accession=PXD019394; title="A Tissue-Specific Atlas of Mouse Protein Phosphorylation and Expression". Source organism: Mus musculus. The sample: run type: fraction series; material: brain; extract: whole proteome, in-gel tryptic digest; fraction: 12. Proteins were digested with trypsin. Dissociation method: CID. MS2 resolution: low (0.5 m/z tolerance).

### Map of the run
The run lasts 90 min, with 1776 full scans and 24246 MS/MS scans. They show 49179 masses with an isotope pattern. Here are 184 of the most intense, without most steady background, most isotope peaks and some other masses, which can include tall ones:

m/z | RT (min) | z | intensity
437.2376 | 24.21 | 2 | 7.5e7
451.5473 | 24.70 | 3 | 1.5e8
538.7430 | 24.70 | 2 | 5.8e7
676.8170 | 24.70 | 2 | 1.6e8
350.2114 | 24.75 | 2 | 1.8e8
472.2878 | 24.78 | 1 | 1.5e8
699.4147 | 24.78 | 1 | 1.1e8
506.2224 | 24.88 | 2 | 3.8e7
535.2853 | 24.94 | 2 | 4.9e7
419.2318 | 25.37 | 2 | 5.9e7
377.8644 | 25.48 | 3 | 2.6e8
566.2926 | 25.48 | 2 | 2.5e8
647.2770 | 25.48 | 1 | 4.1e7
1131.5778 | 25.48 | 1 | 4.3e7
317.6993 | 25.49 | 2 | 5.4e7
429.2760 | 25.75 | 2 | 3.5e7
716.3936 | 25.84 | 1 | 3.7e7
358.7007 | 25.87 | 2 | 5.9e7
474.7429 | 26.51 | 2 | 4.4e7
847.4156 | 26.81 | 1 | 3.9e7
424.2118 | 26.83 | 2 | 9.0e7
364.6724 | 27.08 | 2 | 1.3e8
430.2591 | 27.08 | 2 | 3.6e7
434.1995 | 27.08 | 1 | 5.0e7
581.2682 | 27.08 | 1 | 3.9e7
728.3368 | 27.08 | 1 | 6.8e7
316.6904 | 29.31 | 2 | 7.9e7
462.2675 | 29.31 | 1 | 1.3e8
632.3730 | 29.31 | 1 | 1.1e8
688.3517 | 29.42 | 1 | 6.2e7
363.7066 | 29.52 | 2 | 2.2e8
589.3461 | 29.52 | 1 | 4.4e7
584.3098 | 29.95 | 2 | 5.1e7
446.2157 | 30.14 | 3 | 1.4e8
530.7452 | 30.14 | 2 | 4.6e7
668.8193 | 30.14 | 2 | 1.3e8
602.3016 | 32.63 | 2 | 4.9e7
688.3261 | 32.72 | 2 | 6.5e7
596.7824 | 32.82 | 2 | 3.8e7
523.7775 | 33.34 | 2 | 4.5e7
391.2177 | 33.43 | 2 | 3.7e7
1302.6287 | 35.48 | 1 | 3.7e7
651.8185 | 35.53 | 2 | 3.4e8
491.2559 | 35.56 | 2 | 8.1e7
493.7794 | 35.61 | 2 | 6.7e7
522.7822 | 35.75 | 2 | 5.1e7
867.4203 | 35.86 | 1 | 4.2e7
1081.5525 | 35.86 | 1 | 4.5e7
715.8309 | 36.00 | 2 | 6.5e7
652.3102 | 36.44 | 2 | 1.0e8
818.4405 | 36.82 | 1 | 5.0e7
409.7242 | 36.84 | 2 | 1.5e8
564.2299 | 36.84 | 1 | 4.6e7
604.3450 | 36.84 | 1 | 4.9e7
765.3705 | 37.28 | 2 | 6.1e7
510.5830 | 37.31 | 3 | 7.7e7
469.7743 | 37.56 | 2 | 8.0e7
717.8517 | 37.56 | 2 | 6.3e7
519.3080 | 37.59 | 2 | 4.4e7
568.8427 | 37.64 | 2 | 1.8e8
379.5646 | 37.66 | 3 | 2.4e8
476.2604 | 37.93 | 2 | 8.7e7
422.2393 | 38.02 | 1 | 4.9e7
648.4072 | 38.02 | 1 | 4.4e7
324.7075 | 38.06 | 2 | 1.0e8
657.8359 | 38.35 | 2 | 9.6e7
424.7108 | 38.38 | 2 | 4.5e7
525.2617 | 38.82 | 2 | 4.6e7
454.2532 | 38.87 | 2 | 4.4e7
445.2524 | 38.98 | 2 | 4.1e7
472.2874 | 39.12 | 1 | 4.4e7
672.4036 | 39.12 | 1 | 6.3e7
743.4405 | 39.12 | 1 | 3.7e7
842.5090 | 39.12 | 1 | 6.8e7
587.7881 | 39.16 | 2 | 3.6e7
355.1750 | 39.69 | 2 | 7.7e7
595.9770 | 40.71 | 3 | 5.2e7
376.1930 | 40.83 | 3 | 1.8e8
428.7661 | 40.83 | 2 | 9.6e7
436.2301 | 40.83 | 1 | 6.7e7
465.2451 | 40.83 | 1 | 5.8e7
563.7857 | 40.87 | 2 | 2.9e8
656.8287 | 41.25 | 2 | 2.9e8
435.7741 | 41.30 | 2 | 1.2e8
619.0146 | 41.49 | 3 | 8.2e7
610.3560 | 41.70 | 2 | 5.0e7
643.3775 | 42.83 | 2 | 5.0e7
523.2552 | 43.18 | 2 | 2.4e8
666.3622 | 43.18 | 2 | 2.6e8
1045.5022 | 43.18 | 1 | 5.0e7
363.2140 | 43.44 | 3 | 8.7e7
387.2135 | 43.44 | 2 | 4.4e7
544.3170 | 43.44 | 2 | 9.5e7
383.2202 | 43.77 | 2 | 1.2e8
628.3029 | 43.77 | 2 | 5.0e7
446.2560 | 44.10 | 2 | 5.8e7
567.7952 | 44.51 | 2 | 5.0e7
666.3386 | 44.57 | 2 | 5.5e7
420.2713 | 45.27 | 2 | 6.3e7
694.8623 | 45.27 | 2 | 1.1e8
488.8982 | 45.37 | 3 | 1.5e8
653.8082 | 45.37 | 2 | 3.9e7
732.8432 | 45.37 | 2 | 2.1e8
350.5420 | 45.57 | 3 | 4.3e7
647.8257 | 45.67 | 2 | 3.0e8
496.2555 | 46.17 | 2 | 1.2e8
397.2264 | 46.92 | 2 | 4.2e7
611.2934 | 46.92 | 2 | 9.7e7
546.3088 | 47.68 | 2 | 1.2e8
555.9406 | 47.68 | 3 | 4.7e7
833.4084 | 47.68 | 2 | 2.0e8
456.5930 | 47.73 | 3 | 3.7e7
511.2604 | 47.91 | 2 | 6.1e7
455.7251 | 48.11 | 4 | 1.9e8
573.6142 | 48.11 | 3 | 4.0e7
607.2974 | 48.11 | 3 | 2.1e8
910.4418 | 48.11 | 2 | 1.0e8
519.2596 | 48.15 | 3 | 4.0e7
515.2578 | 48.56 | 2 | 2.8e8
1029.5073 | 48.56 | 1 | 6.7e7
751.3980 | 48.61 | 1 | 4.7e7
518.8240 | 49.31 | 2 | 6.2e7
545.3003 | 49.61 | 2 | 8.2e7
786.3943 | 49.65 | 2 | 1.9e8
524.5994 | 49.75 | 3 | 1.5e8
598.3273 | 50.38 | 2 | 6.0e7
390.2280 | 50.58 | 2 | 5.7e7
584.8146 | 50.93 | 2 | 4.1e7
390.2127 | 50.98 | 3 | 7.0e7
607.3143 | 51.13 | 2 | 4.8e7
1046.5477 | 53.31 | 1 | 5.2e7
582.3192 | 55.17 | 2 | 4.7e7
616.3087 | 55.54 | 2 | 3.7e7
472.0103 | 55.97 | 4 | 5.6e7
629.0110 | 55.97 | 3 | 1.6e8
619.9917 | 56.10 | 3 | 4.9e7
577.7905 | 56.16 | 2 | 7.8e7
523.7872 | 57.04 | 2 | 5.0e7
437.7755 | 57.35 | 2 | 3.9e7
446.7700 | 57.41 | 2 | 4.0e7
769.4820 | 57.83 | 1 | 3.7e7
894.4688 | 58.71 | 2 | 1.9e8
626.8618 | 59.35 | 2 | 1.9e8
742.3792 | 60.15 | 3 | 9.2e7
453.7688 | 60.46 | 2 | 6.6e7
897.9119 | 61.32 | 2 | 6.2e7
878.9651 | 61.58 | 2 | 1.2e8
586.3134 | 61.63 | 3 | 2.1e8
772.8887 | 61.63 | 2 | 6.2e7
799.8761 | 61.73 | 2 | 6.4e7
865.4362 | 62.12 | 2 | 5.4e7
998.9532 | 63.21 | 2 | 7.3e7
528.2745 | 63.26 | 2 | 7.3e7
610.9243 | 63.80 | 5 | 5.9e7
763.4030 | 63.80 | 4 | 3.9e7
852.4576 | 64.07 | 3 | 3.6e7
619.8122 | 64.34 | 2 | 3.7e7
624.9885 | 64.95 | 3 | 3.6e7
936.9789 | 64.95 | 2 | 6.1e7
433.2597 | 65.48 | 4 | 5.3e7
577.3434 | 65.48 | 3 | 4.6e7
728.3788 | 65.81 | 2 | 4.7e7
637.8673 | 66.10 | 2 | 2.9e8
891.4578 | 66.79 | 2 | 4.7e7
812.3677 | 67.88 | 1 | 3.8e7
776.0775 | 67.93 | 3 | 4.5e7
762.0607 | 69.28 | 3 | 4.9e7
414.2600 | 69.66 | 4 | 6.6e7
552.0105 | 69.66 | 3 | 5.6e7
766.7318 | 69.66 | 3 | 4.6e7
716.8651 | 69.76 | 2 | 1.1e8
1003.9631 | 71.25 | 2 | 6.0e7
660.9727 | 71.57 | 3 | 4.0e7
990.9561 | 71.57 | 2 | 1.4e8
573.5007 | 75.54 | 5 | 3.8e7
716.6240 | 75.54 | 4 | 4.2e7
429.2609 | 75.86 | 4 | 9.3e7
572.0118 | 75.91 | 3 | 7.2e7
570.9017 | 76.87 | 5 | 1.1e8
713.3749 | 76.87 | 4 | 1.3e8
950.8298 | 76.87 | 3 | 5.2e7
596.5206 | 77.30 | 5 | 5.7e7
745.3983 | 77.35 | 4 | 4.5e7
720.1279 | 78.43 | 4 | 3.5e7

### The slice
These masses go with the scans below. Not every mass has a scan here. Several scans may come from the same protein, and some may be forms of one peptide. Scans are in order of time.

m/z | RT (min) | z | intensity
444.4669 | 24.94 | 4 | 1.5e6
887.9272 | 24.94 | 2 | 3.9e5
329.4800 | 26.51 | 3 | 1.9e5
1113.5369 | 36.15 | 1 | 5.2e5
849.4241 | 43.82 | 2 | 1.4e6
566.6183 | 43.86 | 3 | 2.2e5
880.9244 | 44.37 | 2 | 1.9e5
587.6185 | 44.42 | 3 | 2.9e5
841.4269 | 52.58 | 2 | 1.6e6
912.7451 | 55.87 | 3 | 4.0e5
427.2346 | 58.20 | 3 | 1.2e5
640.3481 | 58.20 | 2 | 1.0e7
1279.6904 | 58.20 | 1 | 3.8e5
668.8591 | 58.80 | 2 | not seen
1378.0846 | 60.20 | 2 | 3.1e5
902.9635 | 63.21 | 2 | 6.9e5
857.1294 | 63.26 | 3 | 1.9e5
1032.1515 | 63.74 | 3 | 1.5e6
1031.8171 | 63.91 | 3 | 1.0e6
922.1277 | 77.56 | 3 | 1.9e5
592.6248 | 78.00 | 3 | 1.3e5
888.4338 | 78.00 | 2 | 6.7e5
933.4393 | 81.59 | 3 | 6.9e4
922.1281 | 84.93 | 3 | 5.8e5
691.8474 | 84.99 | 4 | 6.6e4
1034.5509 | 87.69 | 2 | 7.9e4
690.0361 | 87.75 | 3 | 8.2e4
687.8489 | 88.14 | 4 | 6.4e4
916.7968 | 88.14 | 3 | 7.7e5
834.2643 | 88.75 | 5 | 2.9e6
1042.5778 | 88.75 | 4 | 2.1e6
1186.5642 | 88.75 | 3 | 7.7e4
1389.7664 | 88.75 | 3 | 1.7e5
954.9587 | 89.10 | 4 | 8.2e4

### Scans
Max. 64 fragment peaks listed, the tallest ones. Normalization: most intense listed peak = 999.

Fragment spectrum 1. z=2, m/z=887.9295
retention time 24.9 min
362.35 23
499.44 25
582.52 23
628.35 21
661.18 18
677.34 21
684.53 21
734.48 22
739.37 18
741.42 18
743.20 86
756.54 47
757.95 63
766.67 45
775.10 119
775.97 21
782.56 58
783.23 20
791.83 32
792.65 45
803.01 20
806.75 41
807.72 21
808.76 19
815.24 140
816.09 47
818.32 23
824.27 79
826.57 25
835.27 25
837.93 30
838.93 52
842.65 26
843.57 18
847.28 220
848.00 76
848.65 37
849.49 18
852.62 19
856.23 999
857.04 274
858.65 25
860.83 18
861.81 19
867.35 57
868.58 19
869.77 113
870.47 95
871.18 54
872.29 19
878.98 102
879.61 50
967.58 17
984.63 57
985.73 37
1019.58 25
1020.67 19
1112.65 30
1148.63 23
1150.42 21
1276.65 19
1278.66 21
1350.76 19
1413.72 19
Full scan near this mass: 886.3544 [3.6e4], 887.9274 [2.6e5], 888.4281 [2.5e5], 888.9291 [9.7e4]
Peaks accounted for:
815.24: b13(2+)
775.10: y12(2+)
878.98: prec-H2O(2+)
867.35: y7-H2O
984.63: y8
756.54: y6
985.73: y8 13C
1112.65: y9
1019.58: b8
499.44: y4
1148.63: b9
362.35: y3
1020.67: b8 13C
ID: LIC(+57.02)EM(+15.99)KVEEQHTNK
Estimated confidence: 99%

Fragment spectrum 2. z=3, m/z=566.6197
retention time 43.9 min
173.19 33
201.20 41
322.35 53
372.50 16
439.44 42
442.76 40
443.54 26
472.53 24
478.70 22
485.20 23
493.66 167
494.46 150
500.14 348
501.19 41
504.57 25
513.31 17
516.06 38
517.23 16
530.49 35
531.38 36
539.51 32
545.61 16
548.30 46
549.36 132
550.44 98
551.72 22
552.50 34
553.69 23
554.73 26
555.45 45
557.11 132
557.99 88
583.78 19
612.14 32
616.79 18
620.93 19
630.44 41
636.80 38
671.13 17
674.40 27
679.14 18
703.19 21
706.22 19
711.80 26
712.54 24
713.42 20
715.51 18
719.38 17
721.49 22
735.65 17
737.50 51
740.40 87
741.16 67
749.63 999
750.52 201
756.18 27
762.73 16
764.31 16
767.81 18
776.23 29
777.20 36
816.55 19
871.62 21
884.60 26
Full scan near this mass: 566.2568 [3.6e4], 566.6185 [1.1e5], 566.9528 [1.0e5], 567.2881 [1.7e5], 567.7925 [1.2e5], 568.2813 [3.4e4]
Peaks accounted for:
749.63: y13(2+)
493.66: y8(2+)
740.40: y13-H2O(2+)
737.50: y6
439.44: y3
201.20: b2
630.44: b12(2+)
442.76: y7(2+)
552.50: y4
173.19: a2
884.60: y7
ID: TVPQSSLTM(+15.99)GQLYEK
Estimated confidence: 99%

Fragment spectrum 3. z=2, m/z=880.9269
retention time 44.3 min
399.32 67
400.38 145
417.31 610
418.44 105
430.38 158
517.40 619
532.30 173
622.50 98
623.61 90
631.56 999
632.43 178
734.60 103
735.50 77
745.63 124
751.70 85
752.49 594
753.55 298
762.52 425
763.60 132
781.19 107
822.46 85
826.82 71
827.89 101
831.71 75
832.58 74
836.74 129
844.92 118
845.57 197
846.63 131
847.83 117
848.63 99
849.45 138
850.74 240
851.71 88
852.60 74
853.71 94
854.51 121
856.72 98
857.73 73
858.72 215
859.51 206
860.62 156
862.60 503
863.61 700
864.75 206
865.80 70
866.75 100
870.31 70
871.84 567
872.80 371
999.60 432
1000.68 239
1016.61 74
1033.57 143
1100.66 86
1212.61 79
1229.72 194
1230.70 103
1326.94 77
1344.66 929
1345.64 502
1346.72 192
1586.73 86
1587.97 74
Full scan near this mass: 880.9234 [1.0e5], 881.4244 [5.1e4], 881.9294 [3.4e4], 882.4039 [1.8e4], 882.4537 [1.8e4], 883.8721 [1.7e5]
Peaks accounted for:
631.56: y10(2+)
1344.66: b12
517.40: y8(2+)
417.31: y3
871.84: prec-H2O(2+)
1345.64: b12 13C
999.60: b9
762.52: y6
1000.68: b9 13C
1229.72: b11
532.30: y4
430.38: y7-H2O(2+)
1033.57: y8
763.60: y6 13C
745.63: y12(2+)
781.19: y13(2+)
418.44: y3 13C
1230.70: b11 13C
622.50: y10-H2O(2+)
1100.66: b10
1586.73: b14
1212.61: b11-NH3
1016.61: y8-NH3
399.32: y3-H2O
ID: SLALDIDRDTEDQNR
Estimated confidence: 99%

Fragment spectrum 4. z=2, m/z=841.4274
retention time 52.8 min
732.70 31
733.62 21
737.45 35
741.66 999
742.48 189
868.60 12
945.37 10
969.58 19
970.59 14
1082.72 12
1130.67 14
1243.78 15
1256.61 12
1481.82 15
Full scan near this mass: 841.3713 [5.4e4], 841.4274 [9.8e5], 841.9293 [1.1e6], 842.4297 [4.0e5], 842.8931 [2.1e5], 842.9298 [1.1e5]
Peaks accounted for:
741.66: y13(2+)
737.45: y6
732.70: y13-H2O(2+)
1243.78: b12
1130.67: b11
ID: TVPQSSLTMGQLYEK
Estimated confidence: 99%

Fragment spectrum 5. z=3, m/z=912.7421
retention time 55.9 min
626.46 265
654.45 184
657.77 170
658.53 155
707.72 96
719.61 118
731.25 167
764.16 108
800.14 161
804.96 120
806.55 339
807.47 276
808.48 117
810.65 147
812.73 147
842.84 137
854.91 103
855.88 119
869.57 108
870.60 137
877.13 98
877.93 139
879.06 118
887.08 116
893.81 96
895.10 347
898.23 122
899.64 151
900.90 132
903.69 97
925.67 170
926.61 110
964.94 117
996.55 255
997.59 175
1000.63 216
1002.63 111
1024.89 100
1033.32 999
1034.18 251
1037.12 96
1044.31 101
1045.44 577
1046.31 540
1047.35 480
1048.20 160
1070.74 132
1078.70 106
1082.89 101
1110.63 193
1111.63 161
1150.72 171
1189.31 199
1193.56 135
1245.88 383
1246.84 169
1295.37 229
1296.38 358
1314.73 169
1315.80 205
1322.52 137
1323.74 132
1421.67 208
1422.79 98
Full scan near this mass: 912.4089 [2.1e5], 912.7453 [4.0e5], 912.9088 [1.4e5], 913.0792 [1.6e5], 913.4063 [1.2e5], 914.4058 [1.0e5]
Peaks accounted for:
1245.88: b21(2+)
996.55: y9
1110.63: y10
997.59: y9 13C
925.67: y8
1314.73: y12
1111.63: y10 13C
810.65: y7
926.61: y8 13C
707.72: y13(2+)
ID: MEGYQRPC(+57.02)DE(+57.02)VGFNADEAHNIVK
Estimated confidence: 15%
Could also be: (+57.02)-MEGYQRPC(+57.02)DEVGFNADEAHNIVK [10%]; MEGYQRPC(+57.02)D(+57.02)EVGFNADEAHNIVK [5%]; ME(+57.02)GYQRPC(+57.02)DEVGFNADEAHNIVK [5%]
Localization is not certain.

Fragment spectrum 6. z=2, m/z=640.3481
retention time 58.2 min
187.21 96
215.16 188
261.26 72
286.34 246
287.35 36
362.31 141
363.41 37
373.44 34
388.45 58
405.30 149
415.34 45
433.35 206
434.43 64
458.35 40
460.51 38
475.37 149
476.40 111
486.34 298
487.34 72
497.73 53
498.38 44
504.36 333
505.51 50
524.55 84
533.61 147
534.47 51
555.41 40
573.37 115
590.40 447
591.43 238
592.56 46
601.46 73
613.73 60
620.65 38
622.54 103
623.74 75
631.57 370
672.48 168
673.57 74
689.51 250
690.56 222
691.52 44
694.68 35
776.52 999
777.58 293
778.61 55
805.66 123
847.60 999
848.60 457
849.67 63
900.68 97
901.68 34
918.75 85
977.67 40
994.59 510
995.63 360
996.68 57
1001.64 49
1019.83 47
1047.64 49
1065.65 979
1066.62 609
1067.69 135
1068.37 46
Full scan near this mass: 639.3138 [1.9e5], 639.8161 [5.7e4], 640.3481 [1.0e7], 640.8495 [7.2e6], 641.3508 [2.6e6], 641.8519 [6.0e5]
Peaks accounted for:
847.60: y8
776.52: y7
1065.65: y10
1066.62: y10 13C
994.59: y9
848.60: y8 13C
590.40: y5
631.57: prec-H2O(2+)
995.63: y9 13C
504.36: b5
486.34: b5-H2O
777.58: y7 13C
689.51: y6
286.34: b3
591.43: b6
433.35: b4
215.16: b2
672.48: b7-H2O or y6-NH3
405.30: a4
475.37: y4
533.61: y10(2+)
362.31: y3
573.37: b6-H2O or y5-NH3
900.68: b9-H2O
187.21: a2
524.55: y10-H2O(2+)
261.26: y2
434.43: b4 13C
505.51: b5 13C
1001.64: b10-H2O
1047.64: y10-H2O
592.56: b6 13C
415.34: b4-H2O
458.35: y4-NH3
977.67: y9-NH3
363.41: y3 13C
901.68: b9-H2O 13C
ID: TLAFASVDLTNK
Estimated confidence: 99%

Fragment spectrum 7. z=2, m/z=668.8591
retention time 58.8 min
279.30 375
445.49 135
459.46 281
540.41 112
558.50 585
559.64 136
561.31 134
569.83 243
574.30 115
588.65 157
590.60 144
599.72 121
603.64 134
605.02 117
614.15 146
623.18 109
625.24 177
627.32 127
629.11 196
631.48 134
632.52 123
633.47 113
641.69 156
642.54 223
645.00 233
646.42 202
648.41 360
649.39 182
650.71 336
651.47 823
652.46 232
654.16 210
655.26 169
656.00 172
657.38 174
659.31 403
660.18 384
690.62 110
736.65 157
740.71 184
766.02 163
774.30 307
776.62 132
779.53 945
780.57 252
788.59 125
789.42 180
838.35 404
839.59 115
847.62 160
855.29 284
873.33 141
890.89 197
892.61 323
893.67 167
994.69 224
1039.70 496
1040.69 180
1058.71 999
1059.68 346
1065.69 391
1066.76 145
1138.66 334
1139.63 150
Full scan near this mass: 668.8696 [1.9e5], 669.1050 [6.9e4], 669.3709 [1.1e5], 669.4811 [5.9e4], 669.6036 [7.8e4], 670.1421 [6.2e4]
Peaks accounted for:
1058.71: b10-H2O
1065.69: y10
648.41: b6
1059.68: b10-H2O 13C
994.69: y9
649.39: b6 13C
847.62: y8
1066.76: y10 13C
590.60: y5
561.31: b5
776.62: y7
ID: (+57.02)-TLAFASVDLTNK
Estimated confidence: 35%

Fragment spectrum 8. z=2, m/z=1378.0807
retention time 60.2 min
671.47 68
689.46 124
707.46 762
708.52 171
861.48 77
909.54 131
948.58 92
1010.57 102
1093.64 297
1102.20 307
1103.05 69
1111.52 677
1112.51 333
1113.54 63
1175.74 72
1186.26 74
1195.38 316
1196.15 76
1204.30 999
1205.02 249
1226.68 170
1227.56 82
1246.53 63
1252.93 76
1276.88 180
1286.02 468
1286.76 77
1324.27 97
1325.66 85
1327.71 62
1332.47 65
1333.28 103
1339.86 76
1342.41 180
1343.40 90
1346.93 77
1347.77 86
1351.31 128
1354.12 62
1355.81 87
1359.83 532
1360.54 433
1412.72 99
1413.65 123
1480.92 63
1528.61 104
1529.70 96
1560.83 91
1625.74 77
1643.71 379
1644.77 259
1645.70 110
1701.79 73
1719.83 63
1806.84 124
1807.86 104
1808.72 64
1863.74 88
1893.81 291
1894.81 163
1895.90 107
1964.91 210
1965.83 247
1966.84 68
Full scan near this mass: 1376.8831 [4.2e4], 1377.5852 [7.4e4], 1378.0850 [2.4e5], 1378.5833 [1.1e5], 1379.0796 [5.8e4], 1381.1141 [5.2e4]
Peaks accounted for:
1204.30: y21(2+)
707.46: y6
1111.52: y10
1286.02: y22(2+)
1643.71: b14
1112.51: y10 13C
1195.38: b11
1102.20: y19(2+)
1893.81: y16
1644.77: b14 13C
1965.83: y17 13C
1964.91: y17
1342.41: b12
708.52: y6 13C
1226.68: y11
1894.81: y16 13C
909.54: y8
1806.84: y15
689.46: b6
1528.61: b13
1807.86: y15 13C
1010.57: y9
1412.72: y12
1529.70: b13 13C
948.58: b9
1343.40: b12 13C
1227.56: y11 13C
861.48: b8
1625.74: b14-H2O
1701.79: y14-H2O
1175.74: y20(2+)
671.47: b6-H2O
1719.83: y14
ID: SPYGFHTASSC(+57.02)FWDTTSDGTC(+57.02)TIR with an M+1 precursor
Estimated confidence: 99%

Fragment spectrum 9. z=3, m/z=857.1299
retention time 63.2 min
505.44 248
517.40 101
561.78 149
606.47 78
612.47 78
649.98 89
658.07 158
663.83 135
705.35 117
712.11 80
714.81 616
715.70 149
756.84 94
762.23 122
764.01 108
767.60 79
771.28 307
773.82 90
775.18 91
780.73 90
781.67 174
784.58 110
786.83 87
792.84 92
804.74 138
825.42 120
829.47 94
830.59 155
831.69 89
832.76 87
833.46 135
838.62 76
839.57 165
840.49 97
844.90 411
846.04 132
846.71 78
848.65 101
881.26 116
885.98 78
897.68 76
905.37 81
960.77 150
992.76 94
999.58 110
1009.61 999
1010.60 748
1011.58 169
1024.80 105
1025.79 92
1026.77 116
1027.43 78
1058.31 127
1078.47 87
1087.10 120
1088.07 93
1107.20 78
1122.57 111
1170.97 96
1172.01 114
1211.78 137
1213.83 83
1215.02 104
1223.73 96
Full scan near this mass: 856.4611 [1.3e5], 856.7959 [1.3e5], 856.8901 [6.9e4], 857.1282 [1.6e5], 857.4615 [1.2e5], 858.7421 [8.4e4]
Peaks accounted for:
1009.61: y8
1010.60: y8 13C
714.81: b15-H2O(2+) or b15-NH3(2+)
771.28: b16-H2O(2+)
505.44: y8(2+)
960.77: y17(2+)
1122.57: y9
517.40: y4
848.65: b9
1223.73: y10
612.47: y10(2+)
ID: LLGIGGHLSPQGTLTLPEEHPC(+57.02)LK with an M+2 precursor
Estimated confidence: 80%

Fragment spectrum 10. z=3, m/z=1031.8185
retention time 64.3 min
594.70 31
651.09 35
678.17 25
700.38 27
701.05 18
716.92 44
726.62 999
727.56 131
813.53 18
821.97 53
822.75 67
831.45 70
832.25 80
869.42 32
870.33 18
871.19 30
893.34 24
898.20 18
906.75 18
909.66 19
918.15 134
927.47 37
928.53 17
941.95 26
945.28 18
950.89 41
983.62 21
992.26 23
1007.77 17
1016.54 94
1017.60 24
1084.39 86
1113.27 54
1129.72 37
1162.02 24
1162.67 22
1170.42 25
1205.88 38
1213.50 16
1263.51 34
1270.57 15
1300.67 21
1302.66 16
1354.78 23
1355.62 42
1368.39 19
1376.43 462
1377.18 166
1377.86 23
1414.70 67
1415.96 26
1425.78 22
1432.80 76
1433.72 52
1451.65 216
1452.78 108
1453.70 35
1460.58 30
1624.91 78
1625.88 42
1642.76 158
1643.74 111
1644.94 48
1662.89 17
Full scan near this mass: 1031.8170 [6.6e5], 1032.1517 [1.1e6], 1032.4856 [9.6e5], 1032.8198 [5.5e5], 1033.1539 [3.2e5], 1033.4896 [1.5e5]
Peaks accounted for:
726.62: y11(2+)
1376.43: y23(2+)
1451.65: y11
1642.76: b15
918.15: y23(3+)
1643.74: b15 13C
1452.78: y11 13C
1016.54: y7
1084.39: y18(2+)
1432.80: b13
831.45: y13(2+)
1414.70: b13-H2O
1113.27: b20(2+)
821.97: b15(2+)
716.92: b13(2+)
1205.88: y20(2+)
927.47: b8
1129.72: y8
869.42: y6
1017.60: y7 13C
1354.78: y10
992.26: y16(2+)
1425.78: y24(2+)
870.33: y6 13C
928.53: b8 13C
ID: ENVPEDSRPSTGYPLPPQIFNEC(+57.02)QYR
Estimated confidence: 99%

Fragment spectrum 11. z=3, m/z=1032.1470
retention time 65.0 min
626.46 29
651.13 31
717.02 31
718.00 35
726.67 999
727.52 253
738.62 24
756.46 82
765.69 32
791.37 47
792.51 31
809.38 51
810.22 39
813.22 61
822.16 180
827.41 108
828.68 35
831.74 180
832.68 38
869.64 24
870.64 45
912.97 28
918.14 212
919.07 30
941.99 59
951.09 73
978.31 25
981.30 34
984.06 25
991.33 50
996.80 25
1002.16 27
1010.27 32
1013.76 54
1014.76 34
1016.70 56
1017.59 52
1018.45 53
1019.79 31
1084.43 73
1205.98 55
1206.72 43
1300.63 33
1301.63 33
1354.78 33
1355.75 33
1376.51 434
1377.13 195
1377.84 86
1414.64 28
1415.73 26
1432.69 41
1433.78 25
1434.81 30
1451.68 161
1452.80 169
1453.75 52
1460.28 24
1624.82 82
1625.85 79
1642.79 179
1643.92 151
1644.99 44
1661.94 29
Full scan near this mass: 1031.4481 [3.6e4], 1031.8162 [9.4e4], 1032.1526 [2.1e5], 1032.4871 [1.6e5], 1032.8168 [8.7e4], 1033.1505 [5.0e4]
Peaks accounted for:
726.67: y11(2+)
1376.51: y23(2+)
918.14: y23(3+)
822.16: b15(2+)
831.74: y13(2+)
1642.79: b15
1452.80: y11
1451.68: b25-H2O(2+)
1643.92: b15 13C
1624.82: b15-H2O
756.46: b14-H2O(2+)
1625.85: b15-H2O 13C
1084.43: y18(2+)
941.99: y15(2+)
1453.75: y11 13C
870.64: b16(2+)
1432.69: b13
717.02: b13(2+)
1414.64: b13-H2O
1415.73: b13-H2O 13C
1433.78: b13 13C
ID: ENVPEDSRPSTGYPLPPQIFN(+0.98)EC(+57.02)QYR
Estimated confidence: 45%
Could also be: ENVPEDSRPSTGYPLPPQ(+0.98)IFNEC(+57.02)QYR [15%]; ENVPEDSRPSTGYPLPPQIFNEC(+57.02)QYR with an M+1 precursor [15%]; ENVPEDSRPSTGYPLPPQIFNEC(+57.02)Q(+0.98)YR [15%]

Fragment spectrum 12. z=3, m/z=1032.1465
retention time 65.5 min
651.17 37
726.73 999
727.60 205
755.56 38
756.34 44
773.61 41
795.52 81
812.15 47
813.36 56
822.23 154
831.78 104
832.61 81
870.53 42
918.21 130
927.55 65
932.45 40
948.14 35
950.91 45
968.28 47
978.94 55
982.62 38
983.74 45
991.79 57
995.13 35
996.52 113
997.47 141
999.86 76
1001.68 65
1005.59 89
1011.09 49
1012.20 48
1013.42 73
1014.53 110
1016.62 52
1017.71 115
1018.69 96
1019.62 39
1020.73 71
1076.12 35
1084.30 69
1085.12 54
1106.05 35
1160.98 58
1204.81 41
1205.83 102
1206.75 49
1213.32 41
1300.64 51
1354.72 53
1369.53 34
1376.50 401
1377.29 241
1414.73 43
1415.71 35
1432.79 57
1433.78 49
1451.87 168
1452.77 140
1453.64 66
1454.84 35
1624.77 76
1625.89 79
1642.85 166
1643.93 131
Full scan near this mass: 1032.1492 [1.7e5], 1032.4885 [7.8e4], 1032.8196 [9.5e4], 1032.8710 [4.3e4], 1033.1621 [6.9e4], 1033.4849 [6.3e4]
Peaks accounted for:
726.73: y11(2+)
1376.50: y23(2+)
1451.87: b25-H2O(2+)
1642.85: b15
822.23: b15(2+)
1643.93: b15 13C
918.21: y23(3+)
1017.71: y7
996.52: a9
831.78: y13(2+)
927.55: b8
1432.79: b13
1433.78: b13 13C
1414.73: b13-H2O
755.56: y5
ID: ENVPEDSRPSTGYPLPPQIFN(+0.98)EC(+57.02)QYR
Estimated confidence: 30%
Could also be: ENVPEDSRPSTGYPLPPQIFNEC(+57.02)Q(+0.98)YR [25%]; ENVPEDSRPSTGYPLPPQIFNEC(+57.02)QYR with an M+1 precursor [15%]; ENVPEDSRPSTGYPLPPQ(+0.98)IFNEC(+57.02)QYR [10%]

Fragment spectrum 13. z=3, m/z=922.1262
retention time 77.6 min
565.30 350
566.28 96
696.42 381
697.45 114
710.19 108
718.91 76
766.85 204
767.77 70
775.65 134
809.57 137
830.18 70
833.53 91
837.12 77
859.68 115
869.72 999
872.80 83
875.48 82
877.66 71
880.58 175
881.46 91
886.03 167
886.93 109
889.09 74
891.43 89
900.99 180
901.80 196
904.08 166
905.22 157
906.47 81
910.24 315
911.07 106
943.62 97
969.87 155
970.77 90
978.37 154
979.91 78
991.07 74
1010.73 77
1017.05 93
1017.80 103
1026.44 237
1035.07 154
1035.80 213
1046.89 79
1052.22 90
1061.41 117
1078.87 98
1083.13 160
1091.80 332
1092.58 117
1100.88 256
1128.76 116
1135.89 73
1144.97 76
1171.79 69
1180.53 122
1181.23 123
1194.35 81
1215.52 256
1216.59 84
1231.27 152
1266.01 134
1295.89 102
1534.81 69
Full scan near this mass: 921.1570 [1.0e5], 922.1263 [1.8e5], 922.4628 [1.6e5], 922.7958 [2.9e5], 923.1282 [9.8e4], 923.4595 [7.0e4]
Peaks accounted for:
869.72: b18(2+)
696.42: y5
565.30: y4
1091.80: b22-H2O(2+)
1100.88: b22(2+)
1215.52: y10
880.58: y7
969.87: b20-H2O(2+)
1035.07: b21(2+)
1231.27: b24(2+)
809.57: y6
775.65: b16(2+)
1128.76: y9
697.45: y5 13C
710.19: b15-H2O(2+)
1295.89: b25(2+)
566.28: y4 13C
881.46: y7 13C
1216.59: y10 13C
718.91: b15(2+)
1135.89: b12
1171.79: b23-H2O(2+)
ID: LGTLHGGLTATLVDSISTM(+15.99)ALMC(+57.02)TER
Estimated confidence: 90%

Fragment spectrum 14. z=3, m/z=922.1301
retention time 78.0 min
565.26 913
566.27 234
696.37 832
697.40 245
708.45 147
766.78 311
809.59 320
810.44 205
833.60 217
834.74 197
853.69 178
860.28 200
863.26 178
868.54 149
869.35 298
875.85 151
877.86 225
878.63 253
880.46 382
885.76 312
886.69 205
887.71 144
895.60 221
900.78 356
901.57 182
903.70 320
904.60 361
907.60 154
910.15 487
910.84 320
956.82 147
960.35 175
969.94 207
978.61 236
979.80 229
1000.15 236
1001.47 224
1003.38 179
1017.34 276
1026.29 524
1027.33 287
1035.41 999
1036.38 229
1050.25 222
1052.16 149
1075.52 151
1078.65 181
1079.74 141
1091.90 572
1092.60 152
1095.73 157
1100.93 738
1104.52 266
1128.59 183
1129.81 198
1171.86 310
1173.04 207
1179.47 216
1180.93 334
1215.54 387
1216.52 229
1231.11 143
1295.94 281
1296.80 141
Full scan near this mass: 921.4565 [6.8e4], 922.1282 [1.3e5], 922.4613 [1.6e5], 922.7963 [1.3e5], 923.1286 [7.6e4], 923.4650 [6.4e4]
Same precursor as scan 13 and at about the same time. Shared peaks include scan 13's b24(2+), b25(2+), y4, y5, y6, y7, y9 and y10.
Peaks accounted for:
1035.41: b21(2+)
565.26: y4
696.37: y5
1100.93: b22(2+)
1026.29: b21-H2O(2+)
1215.54: y10
880.46: y7
1180.93: b23(2+)
809.59: y6
1295.94: b25(2+)
697.40: y5 13C
978.61: b20(2+)
566.27: y4 13C
1216.52: y10 13C
810.44: y6 13C
1128.59: y9
708.45: y12(2+)
1231.11: b24(2+)
ID: LGTLHGGLTATLVDSISTM(+15.99)ALMC(+57.02)TER
Estimated confidence: 90%

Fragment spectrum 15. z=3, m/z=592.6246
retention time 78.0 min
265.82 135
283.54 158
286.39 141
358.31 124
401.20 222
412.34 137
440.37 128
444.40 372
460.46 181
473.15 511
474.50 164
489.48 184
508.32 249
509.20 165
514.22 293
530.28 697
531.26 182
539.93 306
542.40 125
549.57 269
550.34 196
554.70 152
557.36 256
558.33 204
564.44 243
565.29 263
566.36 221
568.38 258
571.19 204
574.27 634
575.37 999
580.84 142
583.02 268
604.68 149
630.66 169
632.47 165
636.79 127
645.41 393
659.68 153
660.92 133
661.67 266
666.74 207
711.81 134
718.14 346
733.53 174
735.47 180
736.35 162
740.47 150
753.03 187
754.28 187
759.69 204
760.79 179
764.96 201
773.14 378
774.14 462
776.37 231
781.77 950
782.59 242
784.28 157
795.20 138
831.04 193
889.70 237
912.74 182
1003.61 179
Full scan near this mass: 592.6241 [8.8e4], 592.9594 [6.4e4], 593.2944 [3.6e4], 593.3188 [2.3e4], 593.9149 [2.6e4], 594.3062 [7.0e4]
Peaks accounted for:
781.77: y12(2+)
530.28: y4
645.41: y5
773.14: y6
444.40: y7(2+)
514.22: b4
776.37: b6
401.20: b3
531.26: y4 13C
1003.61: b8
265.82: y4(2+)
ID: TLWLFDINQDPEER
Estimated confidence: 99%

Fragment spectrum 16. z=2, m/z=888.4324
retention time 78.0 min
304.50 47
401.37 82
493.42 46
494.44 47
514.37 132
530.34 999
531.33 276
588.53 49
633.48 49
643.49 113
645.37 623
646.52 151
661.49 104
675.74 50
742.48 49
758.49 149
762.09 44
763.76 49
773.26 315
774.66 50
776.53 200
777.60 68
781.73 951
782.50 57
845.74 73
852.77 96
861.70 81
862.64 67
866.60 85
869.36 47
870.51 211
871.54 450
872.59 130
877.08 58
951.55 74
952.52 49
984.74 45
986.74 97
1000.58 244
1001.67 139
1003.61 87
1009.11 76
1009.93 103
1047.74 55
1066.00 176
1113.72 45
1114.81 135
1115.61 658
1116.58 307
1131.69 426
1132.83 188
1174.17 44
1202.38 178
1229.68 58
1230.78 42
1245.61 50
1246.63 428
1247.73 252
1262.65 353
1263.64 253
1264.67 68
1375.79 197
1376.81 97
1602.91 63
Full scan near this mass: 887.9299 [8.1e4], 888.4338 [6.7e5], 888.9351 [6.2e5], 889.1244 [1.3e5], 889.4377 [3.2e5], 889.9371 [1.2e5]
The same neutral mass as scan 15, at another charge and at about the same time. Recurring here: scan 15's b3, b4, b6, b8, y4, y5, y6 and y12(2+).
Peaks accounted for:
530.34: y4
781.73: y12(2+)
1115.61: y9
645.37: y5
871.54: b7-H2O
1246.63: b10
1131.69: b9
1262.65: y10
773.26: y6
1116.58: y9 13C
531.33: y4 13C
1263.64: y10 13C
1247.73: b10 13C
1000.58: y8
870.51: y7-NH3
776.53: b6
1375.79: y11
1132.83: b9 13C
646.52: y5 13C
758.49: b6-H2O
1001.67: y8 13C
514.37: b4
872.59: b7-H2O 13C
643.49: b5-H2O
661.49: b5
1376.81: y11 13C
1003.61: b8
401.37: b3
777.60: b6 13C
1229.68: b10-NH3
1245.61: y10-NH3
633.48: a5
869.36: y7-H2O
1113.72: b9-H2O
1230.78: b10-NH3 13C
ID: TLWLFDINQDPEER
Estimated confidence: 99%

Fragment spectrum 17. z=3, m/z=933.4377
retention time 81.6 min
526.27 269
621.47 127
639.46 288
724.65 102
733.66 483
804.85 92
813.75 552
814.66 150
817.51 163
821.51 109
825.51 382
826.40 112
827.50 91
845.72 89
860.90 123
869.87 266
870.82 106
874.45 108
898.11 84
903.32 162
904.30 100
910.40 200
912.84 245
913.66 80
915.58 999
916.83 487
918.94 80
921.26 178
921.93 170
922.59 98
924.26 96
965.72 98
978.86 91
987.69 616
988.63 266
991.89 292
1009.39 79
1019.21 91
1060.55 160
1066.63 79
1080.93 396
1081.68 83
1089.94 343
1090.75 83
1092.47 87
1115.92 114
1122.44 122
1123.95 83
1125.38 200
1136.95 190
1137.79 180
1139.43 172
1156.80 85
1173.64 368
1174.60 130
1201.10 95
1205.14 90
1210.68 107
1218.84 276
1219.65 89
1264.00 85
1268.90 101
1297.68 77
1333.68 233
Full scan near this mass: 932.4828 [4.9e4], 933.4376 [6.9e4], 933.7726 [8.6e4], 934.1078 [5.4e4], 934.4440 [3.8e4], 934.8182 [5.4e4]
Peaks accounted for:
987.69: b20(2+)
813.75: y14(2+)
733.66: y13(2+)
825.51: y6
1173.64: b12
1089.94: y19(2+)
991.89: y17(2+)
639.46: y5
1218.84: b23(2+)
526.27: y4
1333.68: b13
1125.38: y20(2+)
817.51: b9
1060.55: b11
1174.60: b12 13C
621.47: y5-H2O
826.40: y6 13C
874.45: b10
1210.68: y10
1205.14: y21(2+)
1297.68: y11
ID: SSSGAC(+57.02)APVGWLC(+57.02)PASASNLWLYTSR
Estimated confidence: 99%

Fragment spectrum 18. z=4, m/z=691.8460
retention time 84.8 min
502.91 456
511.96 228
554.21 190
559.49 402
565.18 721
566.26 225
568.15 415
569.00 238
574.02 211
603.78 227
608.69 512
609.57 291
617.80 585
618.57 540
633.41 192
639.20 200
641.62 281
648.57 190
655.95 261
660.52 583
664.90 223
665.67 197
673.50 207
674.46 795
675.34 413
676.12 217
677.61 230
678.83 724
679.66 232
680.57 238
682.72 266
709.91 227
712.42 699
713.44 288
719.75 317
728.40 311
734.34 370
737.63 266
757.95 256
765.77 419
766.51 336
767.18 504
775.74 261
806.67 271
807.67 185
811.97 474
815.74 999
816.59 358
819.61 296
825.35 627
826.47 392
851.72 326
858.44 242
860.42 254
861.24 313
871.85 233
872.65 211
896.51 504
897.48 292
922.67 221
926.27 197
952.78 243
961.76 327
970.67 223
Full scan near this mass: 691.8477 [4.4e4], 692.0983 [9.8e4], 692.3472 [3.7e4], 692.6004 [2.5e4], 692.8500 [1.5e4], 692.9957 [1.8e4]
Peaks accounted for:
815.74: y14(2+)
565.18: y4
712.42: y5
825.35: y6
617.80: b13(2+)
896.51: y7
765.77: y13(2+)
826.47: y6 13C
897.48: y7 13C
713.44: y5 13C
775.74: b16(2+)
511.96: b11(2+)
566.26: y4 13C
970.67: b20(2+)
922.67: y16(2+)
ID: LGTLHGGLTATLVDSISTMALM(+15.99)C(+57.02)TER
Estimated confidence: 90%

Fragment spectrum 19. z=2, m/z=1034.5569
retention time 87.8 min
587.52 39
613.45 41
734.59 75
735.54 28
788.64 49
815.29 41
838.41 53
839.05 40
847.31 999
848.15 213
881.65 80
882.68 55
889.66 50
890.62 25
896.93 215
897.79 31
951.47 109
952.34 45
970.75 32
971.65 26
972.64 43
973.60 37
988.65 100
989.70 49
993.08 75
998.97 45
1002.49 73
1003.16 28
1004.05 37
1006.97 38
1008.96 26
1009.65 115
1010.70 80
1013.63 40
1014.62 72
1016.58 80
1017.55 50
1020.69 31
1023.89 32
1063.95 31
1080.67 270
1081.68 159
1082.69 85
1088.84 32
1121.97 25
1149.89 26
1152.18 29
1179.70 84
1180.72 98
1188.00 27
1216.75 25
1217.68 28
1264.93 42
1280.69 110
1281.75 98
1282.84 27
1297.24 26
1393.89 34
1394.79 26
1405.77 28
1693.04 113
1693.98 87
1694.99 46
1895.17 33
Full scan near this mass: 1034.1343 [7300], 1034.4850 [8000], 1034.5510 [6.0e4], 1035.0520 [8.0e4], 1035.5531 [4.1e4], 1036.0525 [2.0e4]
Peaks accounted for:
847.31: y14(2+)
1080.67: y8
896.93: y15(2+)
1081.68: y8 13C
1009.65: y7
1693.04: y14
1280.69: y10
988.65: b9
1281.75: y10 13C
1693.98: y14 13C
1179.70: y9
881.65: y6
1010.70: y7 13C
734.59: y5
882.68: y6 13C
889.66: b8
989.70: b9 13C
788.64: b7
587.52: y4
1393.89: y11
970.75: b9-H2O
735.54: y5 13C
1394.79: y11 13C
890.62: b8 13C
ID: YLVPSDITVAQFM(+15.99)WIIR
Estimated confidence: 90%

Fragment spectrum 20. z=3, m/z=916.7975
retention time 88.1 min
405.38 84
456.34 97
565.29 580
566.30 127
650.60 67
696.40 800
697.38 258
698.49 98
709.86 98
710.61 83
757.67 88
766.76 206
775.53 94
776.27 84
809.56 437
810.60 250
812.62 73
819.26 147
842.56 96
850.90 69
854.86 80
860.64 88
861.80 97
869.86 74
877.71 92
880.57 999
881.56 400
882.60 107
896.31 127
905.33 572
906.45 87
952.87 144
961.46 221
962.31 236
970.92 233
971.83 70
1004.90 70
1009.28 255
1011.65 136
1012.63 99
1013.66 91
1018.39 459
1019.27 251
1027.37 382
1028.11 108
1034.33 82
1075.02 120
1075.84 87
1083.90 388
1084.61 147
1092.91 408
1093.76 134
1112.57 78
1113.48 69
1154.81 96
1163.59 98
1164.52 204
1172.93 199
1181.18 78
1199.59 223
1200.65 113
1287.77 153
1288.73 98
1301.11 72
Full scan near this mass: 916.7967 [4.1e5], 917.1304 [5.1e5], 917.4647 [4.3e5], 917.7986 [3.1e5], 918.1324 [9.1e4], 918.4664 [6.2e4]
Compared with scan 18, this peptide measures about 15.98 Da lighter. Shared peaks include that scan's b16(2+), b20(2+) and y4. Shifted by that mass: scan 18's y5 to 696.40, y6 to 809.56, y7 to 880.57.
Peaks accounted for:
880.57: y7
696.40: y5
565.29: y4
1018.39: b21-H2O(2+)
809.56: y6
1092.91: b22(2+)
881.56: y7 13C
1083.90: b22-H2O(2+)
1027.37: b21(2+)
697.38: y5 13C
810.60: y6 13C
970.92: b20(2+)
1199.59: y10
766.76: b16-H2O(2+)
1172.93: b23(2+)
1287.77: b25(2+)
819.26: b17(2+)
1011.65: y8
566.30: y4 13C
1200.65: y10 13C
1012.63: y8 13C
775.53: b16(2+)
405.38: y3
1112.57: y9
869.86: b18(2+)
1113.48: y9 13C
ID: LGTLHGGLTATLVDSISTMALMC(+57.02)TER
Estimated confidence: 90%

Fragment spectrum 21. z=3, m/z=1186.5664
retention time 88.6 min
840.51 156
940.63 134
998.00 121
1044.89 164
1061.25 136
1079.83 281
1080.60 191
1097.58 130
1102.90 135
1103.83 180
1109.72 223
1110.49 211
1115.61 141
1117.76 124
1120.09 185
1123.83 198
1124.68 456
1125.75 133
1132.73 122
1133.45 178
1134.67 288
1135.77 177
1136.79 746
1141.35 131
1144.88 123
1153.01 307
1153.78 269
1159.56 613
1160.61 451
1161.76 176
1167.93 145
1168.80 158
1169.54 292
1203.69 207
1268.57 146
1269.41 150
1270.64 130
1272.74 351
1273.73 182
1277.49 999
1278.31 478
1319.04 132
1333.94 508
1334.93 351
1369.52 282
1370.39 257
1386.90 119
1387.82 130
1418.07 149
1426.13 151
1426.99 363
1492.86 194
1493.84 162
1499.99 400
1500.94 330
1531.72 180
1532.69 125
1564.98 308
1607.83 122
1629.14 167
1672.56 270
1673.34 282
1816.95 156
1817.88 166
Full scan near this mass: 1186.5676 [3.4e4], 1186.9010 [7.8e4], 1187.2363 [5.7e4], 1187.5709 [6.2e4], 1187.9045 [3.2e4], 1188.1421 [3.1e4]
Peaks accounted for:
1277.49: y22(2+)
1159.56: y10
1333.94: y23(2+)
1160.61: y10 13C
1499.99: y26(2+)
1272.74: y11
1153.01: y20(2+)
1134.67: b10-H2O or b20-H2O(2+)
1369.52: y24(2+)
1079.83: y19(2+)
1672.56: y29(2+)
1203.69: y21(2+)
1492.86: y13
1273.73: y11 13C
1629.14: y28(2+)
1493.84: y13 13C
1426.13: y25(2+)
940.63: y17(2+)
998.00: y18(2+)
ID: LTSEEFNAIFTFYDKDGSGYIDENELDALLK
Estimated confidence: 99%

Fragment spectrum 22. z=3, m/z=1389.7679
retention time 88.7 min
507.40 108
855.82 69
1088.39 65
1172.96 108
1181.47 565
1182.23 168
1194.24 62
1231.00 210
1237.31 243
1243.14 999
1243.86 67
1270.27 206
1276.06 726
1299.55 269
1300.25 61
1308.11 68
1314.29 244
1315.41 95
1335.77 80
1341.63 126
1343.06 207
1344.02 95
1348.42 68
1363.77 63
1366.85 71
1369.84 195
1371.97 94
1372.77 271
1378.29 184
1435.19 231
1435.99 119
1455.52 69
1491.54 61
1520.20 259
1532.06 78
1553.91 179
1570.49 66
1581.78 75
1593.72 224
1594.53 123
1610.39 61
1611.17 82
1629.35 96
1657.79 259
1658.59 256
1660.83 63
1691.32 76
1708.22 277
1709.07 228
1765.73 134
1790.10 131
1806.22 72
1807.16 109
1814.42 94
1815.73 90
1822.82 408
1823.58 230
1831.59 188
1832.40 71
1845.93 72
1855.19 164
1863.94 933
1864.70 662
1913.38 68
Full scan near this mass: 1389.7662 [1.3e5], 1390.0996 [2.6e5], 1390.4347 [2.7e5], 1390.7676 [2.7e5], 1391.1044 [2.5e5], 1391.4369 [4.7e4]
Peaks accounted for:
1243.14: y36(3+)
1863.94: y36(2+)
1276.06: y37(3+)
1181.47: y22(2+)
1822.82: y17
1708.22: y33(2+)
1299.55: b13 or y24(2+)
1520.20: y29(2+)
1657.79: y32(2+)
1314.29: y38(3+)
1435.19: y27(2+)
1593.72: y30(2+)
1231.00: y23(2+)
1343.06: y25(2+)
1378.29: y26(2+)
1553.91: y15
507.40: y5
1172.96: b23(2+) or y22-NH3(2+)
1629.35: y31(2+)
855.82: y16(2+)
1913.38: y37(2+)
1088.39: y10
1491.54: y28(2+)
ID: QVDVPTLTGAFGILASHVPTLQVLRPGLVVVHTEDGTTTK
Estimated confidence: 99%

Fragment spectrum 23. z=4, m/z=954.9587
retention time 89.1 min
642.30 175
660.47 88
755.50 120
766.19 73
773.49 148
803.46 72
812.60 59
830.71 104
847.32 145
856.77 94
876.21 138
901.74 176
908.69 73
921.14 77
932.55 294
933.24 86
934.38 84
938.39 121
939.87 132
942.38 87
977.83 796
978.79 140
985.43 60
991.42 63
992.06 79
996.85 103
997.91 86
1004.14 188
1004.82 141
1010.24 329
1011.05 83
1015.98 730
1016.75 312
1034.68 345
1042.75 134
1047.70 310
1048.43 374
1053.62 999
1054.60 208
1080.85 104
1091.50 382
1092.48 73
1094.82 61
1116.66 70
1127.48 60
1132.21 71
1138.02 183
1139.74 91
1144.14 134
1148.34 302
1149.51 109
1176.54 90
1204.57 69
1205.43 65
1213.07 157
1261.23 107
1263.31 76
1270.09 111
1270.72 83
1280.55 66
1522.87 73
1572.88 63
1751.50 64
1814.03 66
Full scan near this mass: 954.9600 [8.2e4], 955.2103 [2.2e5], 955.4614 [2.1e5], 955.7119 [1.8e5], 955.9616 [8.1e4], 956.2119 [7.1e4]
Peaks accounted for:
1053.62: b19(2+)
977.83: y17(2+) or y25(3+)
1015.98: y27(3+)
1091.50: y19(2+)
1148.34: y20(2+)
932.55: b17(2+)
642.30: b6-H2O
1213.07: y21(2+)
773.49: b7
1270.09: y22(2+)
996.85: y26(3+)
856.77: y15(2+)
660.47: b6
1522.87: y27(2+)
1116.66: b11
ID: EC(+57.02)VDGVLGGNDYNENNINQWTASIVEQSITHLVK
Estimated confidence: 90%

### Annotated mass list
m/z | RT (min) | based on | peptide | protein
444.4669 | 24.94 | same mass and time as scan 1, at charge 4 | LIC(+57.02)EM(+15.99)KVEEQHTNK | Acot13
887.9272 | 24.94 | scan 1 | LIC(+57.02)EM(+15.99)KVEEQHTNK | Acot13
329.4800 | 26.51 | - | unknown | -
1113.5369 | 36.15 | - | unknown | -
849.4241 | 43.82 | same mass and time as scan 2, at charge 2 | TVPQSSLTM(+15.99)GQLYEK | Gabarapl2
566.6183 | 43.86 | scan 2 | TVPQSSLTM(+15.99)GQLYEK | Gabarapl2
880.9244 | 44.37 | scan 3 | SLALDIDRDTEDQNR | Bet1l
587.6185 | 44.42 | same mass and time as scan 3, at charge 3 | SLALDIDRDTEDQNR | Bet1l
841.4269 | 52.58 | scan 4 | TVPQSSLTMGQLYEK | Gabarapl2
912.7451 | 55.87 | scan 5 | MEGYQRPC(+57.02)DE(+57.02)VGFNADEAHNIVK (only a guess) | Dynlt3, if the peptide is right
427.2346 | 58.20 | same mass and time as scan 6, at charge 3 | TLAFASVDLTNK | Acot13
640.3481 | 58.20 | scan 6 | TLAFASVDLTNK | Acot13
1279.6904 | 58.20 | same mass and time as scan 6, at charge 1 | TLAFASVDLTNK | Acot13
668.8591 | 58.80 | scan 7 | (+57.02)-TLAFASVDLTNK (only a guess) | Acot13, if the peptide is right
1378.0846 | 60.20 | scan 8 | SPYGFHTASSC(+57.02)FWDTTSDGTC(+57.02)TIR with an M+1 precursor | Dynlt3
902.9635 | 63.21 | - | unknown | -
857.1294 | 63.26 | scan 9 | LLGIGGHLSPQGTLTLPEEHPC(+57.02)LK with an M+2 precursor (uncertain) | Celsr2, if the peptide is right
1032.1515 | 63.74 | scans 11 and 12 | ENVPEDSRPSTGYPLPPQIFN(+0.98)EC(+57.02)QYR (modification uncertain) | Sh3bgrl
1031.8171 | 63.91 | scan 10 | ENVPEDSRPSTGYPLPPQIFNEC(+57.02)QYR | Sh3bgrl
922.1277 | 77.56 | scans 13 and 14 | LGTLHGGLTATLVDSISTM(+15.99)ALMC(+57.02)TER | Acot13
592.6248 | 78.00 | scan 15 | TLWLFDINQDPEER | Arsb
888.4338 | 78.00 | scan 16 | TLWLFDINQDPEER | Arsb
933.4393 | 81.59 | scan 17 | SSSGAC(+57.02)APVGWLC(+57.02)PASASNLWLYTSR | Celsr2
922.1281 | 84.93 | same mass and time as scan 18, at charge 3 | LGTLHGGLTATLVDSISTMALM(+15.99)C(+57.02)TER | Acot13
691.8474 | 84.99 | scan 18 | LGTLHGGLTATLVDSISTMALM(+15.99)C(+57.02)TER | Acot13
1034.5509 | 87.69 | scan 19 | YLVPSDITVAQFM(+15.99)WIIR | Gabarapl2
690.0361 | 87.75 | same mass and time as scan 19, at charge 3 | YLVPSDITVAQFM(+15.99)WIIR | Gabarapl2
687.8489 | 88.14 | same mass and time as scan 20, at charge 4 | LGTLHGGLTATLVDSISTMALMC(+57.02)TER | Acot13
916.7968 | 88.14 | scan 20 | LGTLHGGLTATLVDSISTMALMC(+57.02)TER | Acot13
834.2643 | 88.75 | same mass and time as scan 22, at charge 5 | QVDVPTLTGAFGILASHVPTLQVLRPGLVVVHTEDGTTTK | Atp5f1d
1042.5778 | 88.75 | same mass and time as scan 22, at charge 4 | QVDVPTLTGAFGILASHVPTLQVLRPGLVVVHTEDGTTTK | Atp5f1d
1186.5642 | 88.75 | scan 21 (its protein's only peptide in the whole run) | LTSEEFNAIFTFYDKDGSGYIDENELDALLK | Calb2 (rests on one peptide)
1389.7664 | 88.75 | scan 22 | QVDVPTLTGAFGILASHVPTLQVLRPGLVVVHTEDGTTTK | Atp5f1d
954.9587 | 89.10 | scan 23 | EC(+57.02)VDGVLGGNDYNENNINQWTASIVEQSITHLVK | Dynlt3

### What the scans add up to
- Scans 1, 6, 13, 14, 18 and 20: 3 peptides of Acyl-coenzyme A thioesterase 13 (Acot13, Q9CQR4). These scans cover residues 38-77 and 112-123 of its 140 residues. Scan 7 may belong here too.
- Scans 2, 4 and 19: 2 peptides of Gamma-aminobutyric acid receptor-associated protein-like 2 (Gabarapl2, P60521). These scans cover residues 49-65 and 83-97 of its 117 residues.
- Scans 8 and 23: 2 peptides of Dynein light chain Tctex-type 3 (Dynlt3, P56387). These scans cover residues 24-57 and 74-97 of its 116 residues. Scan 5 may belong here too.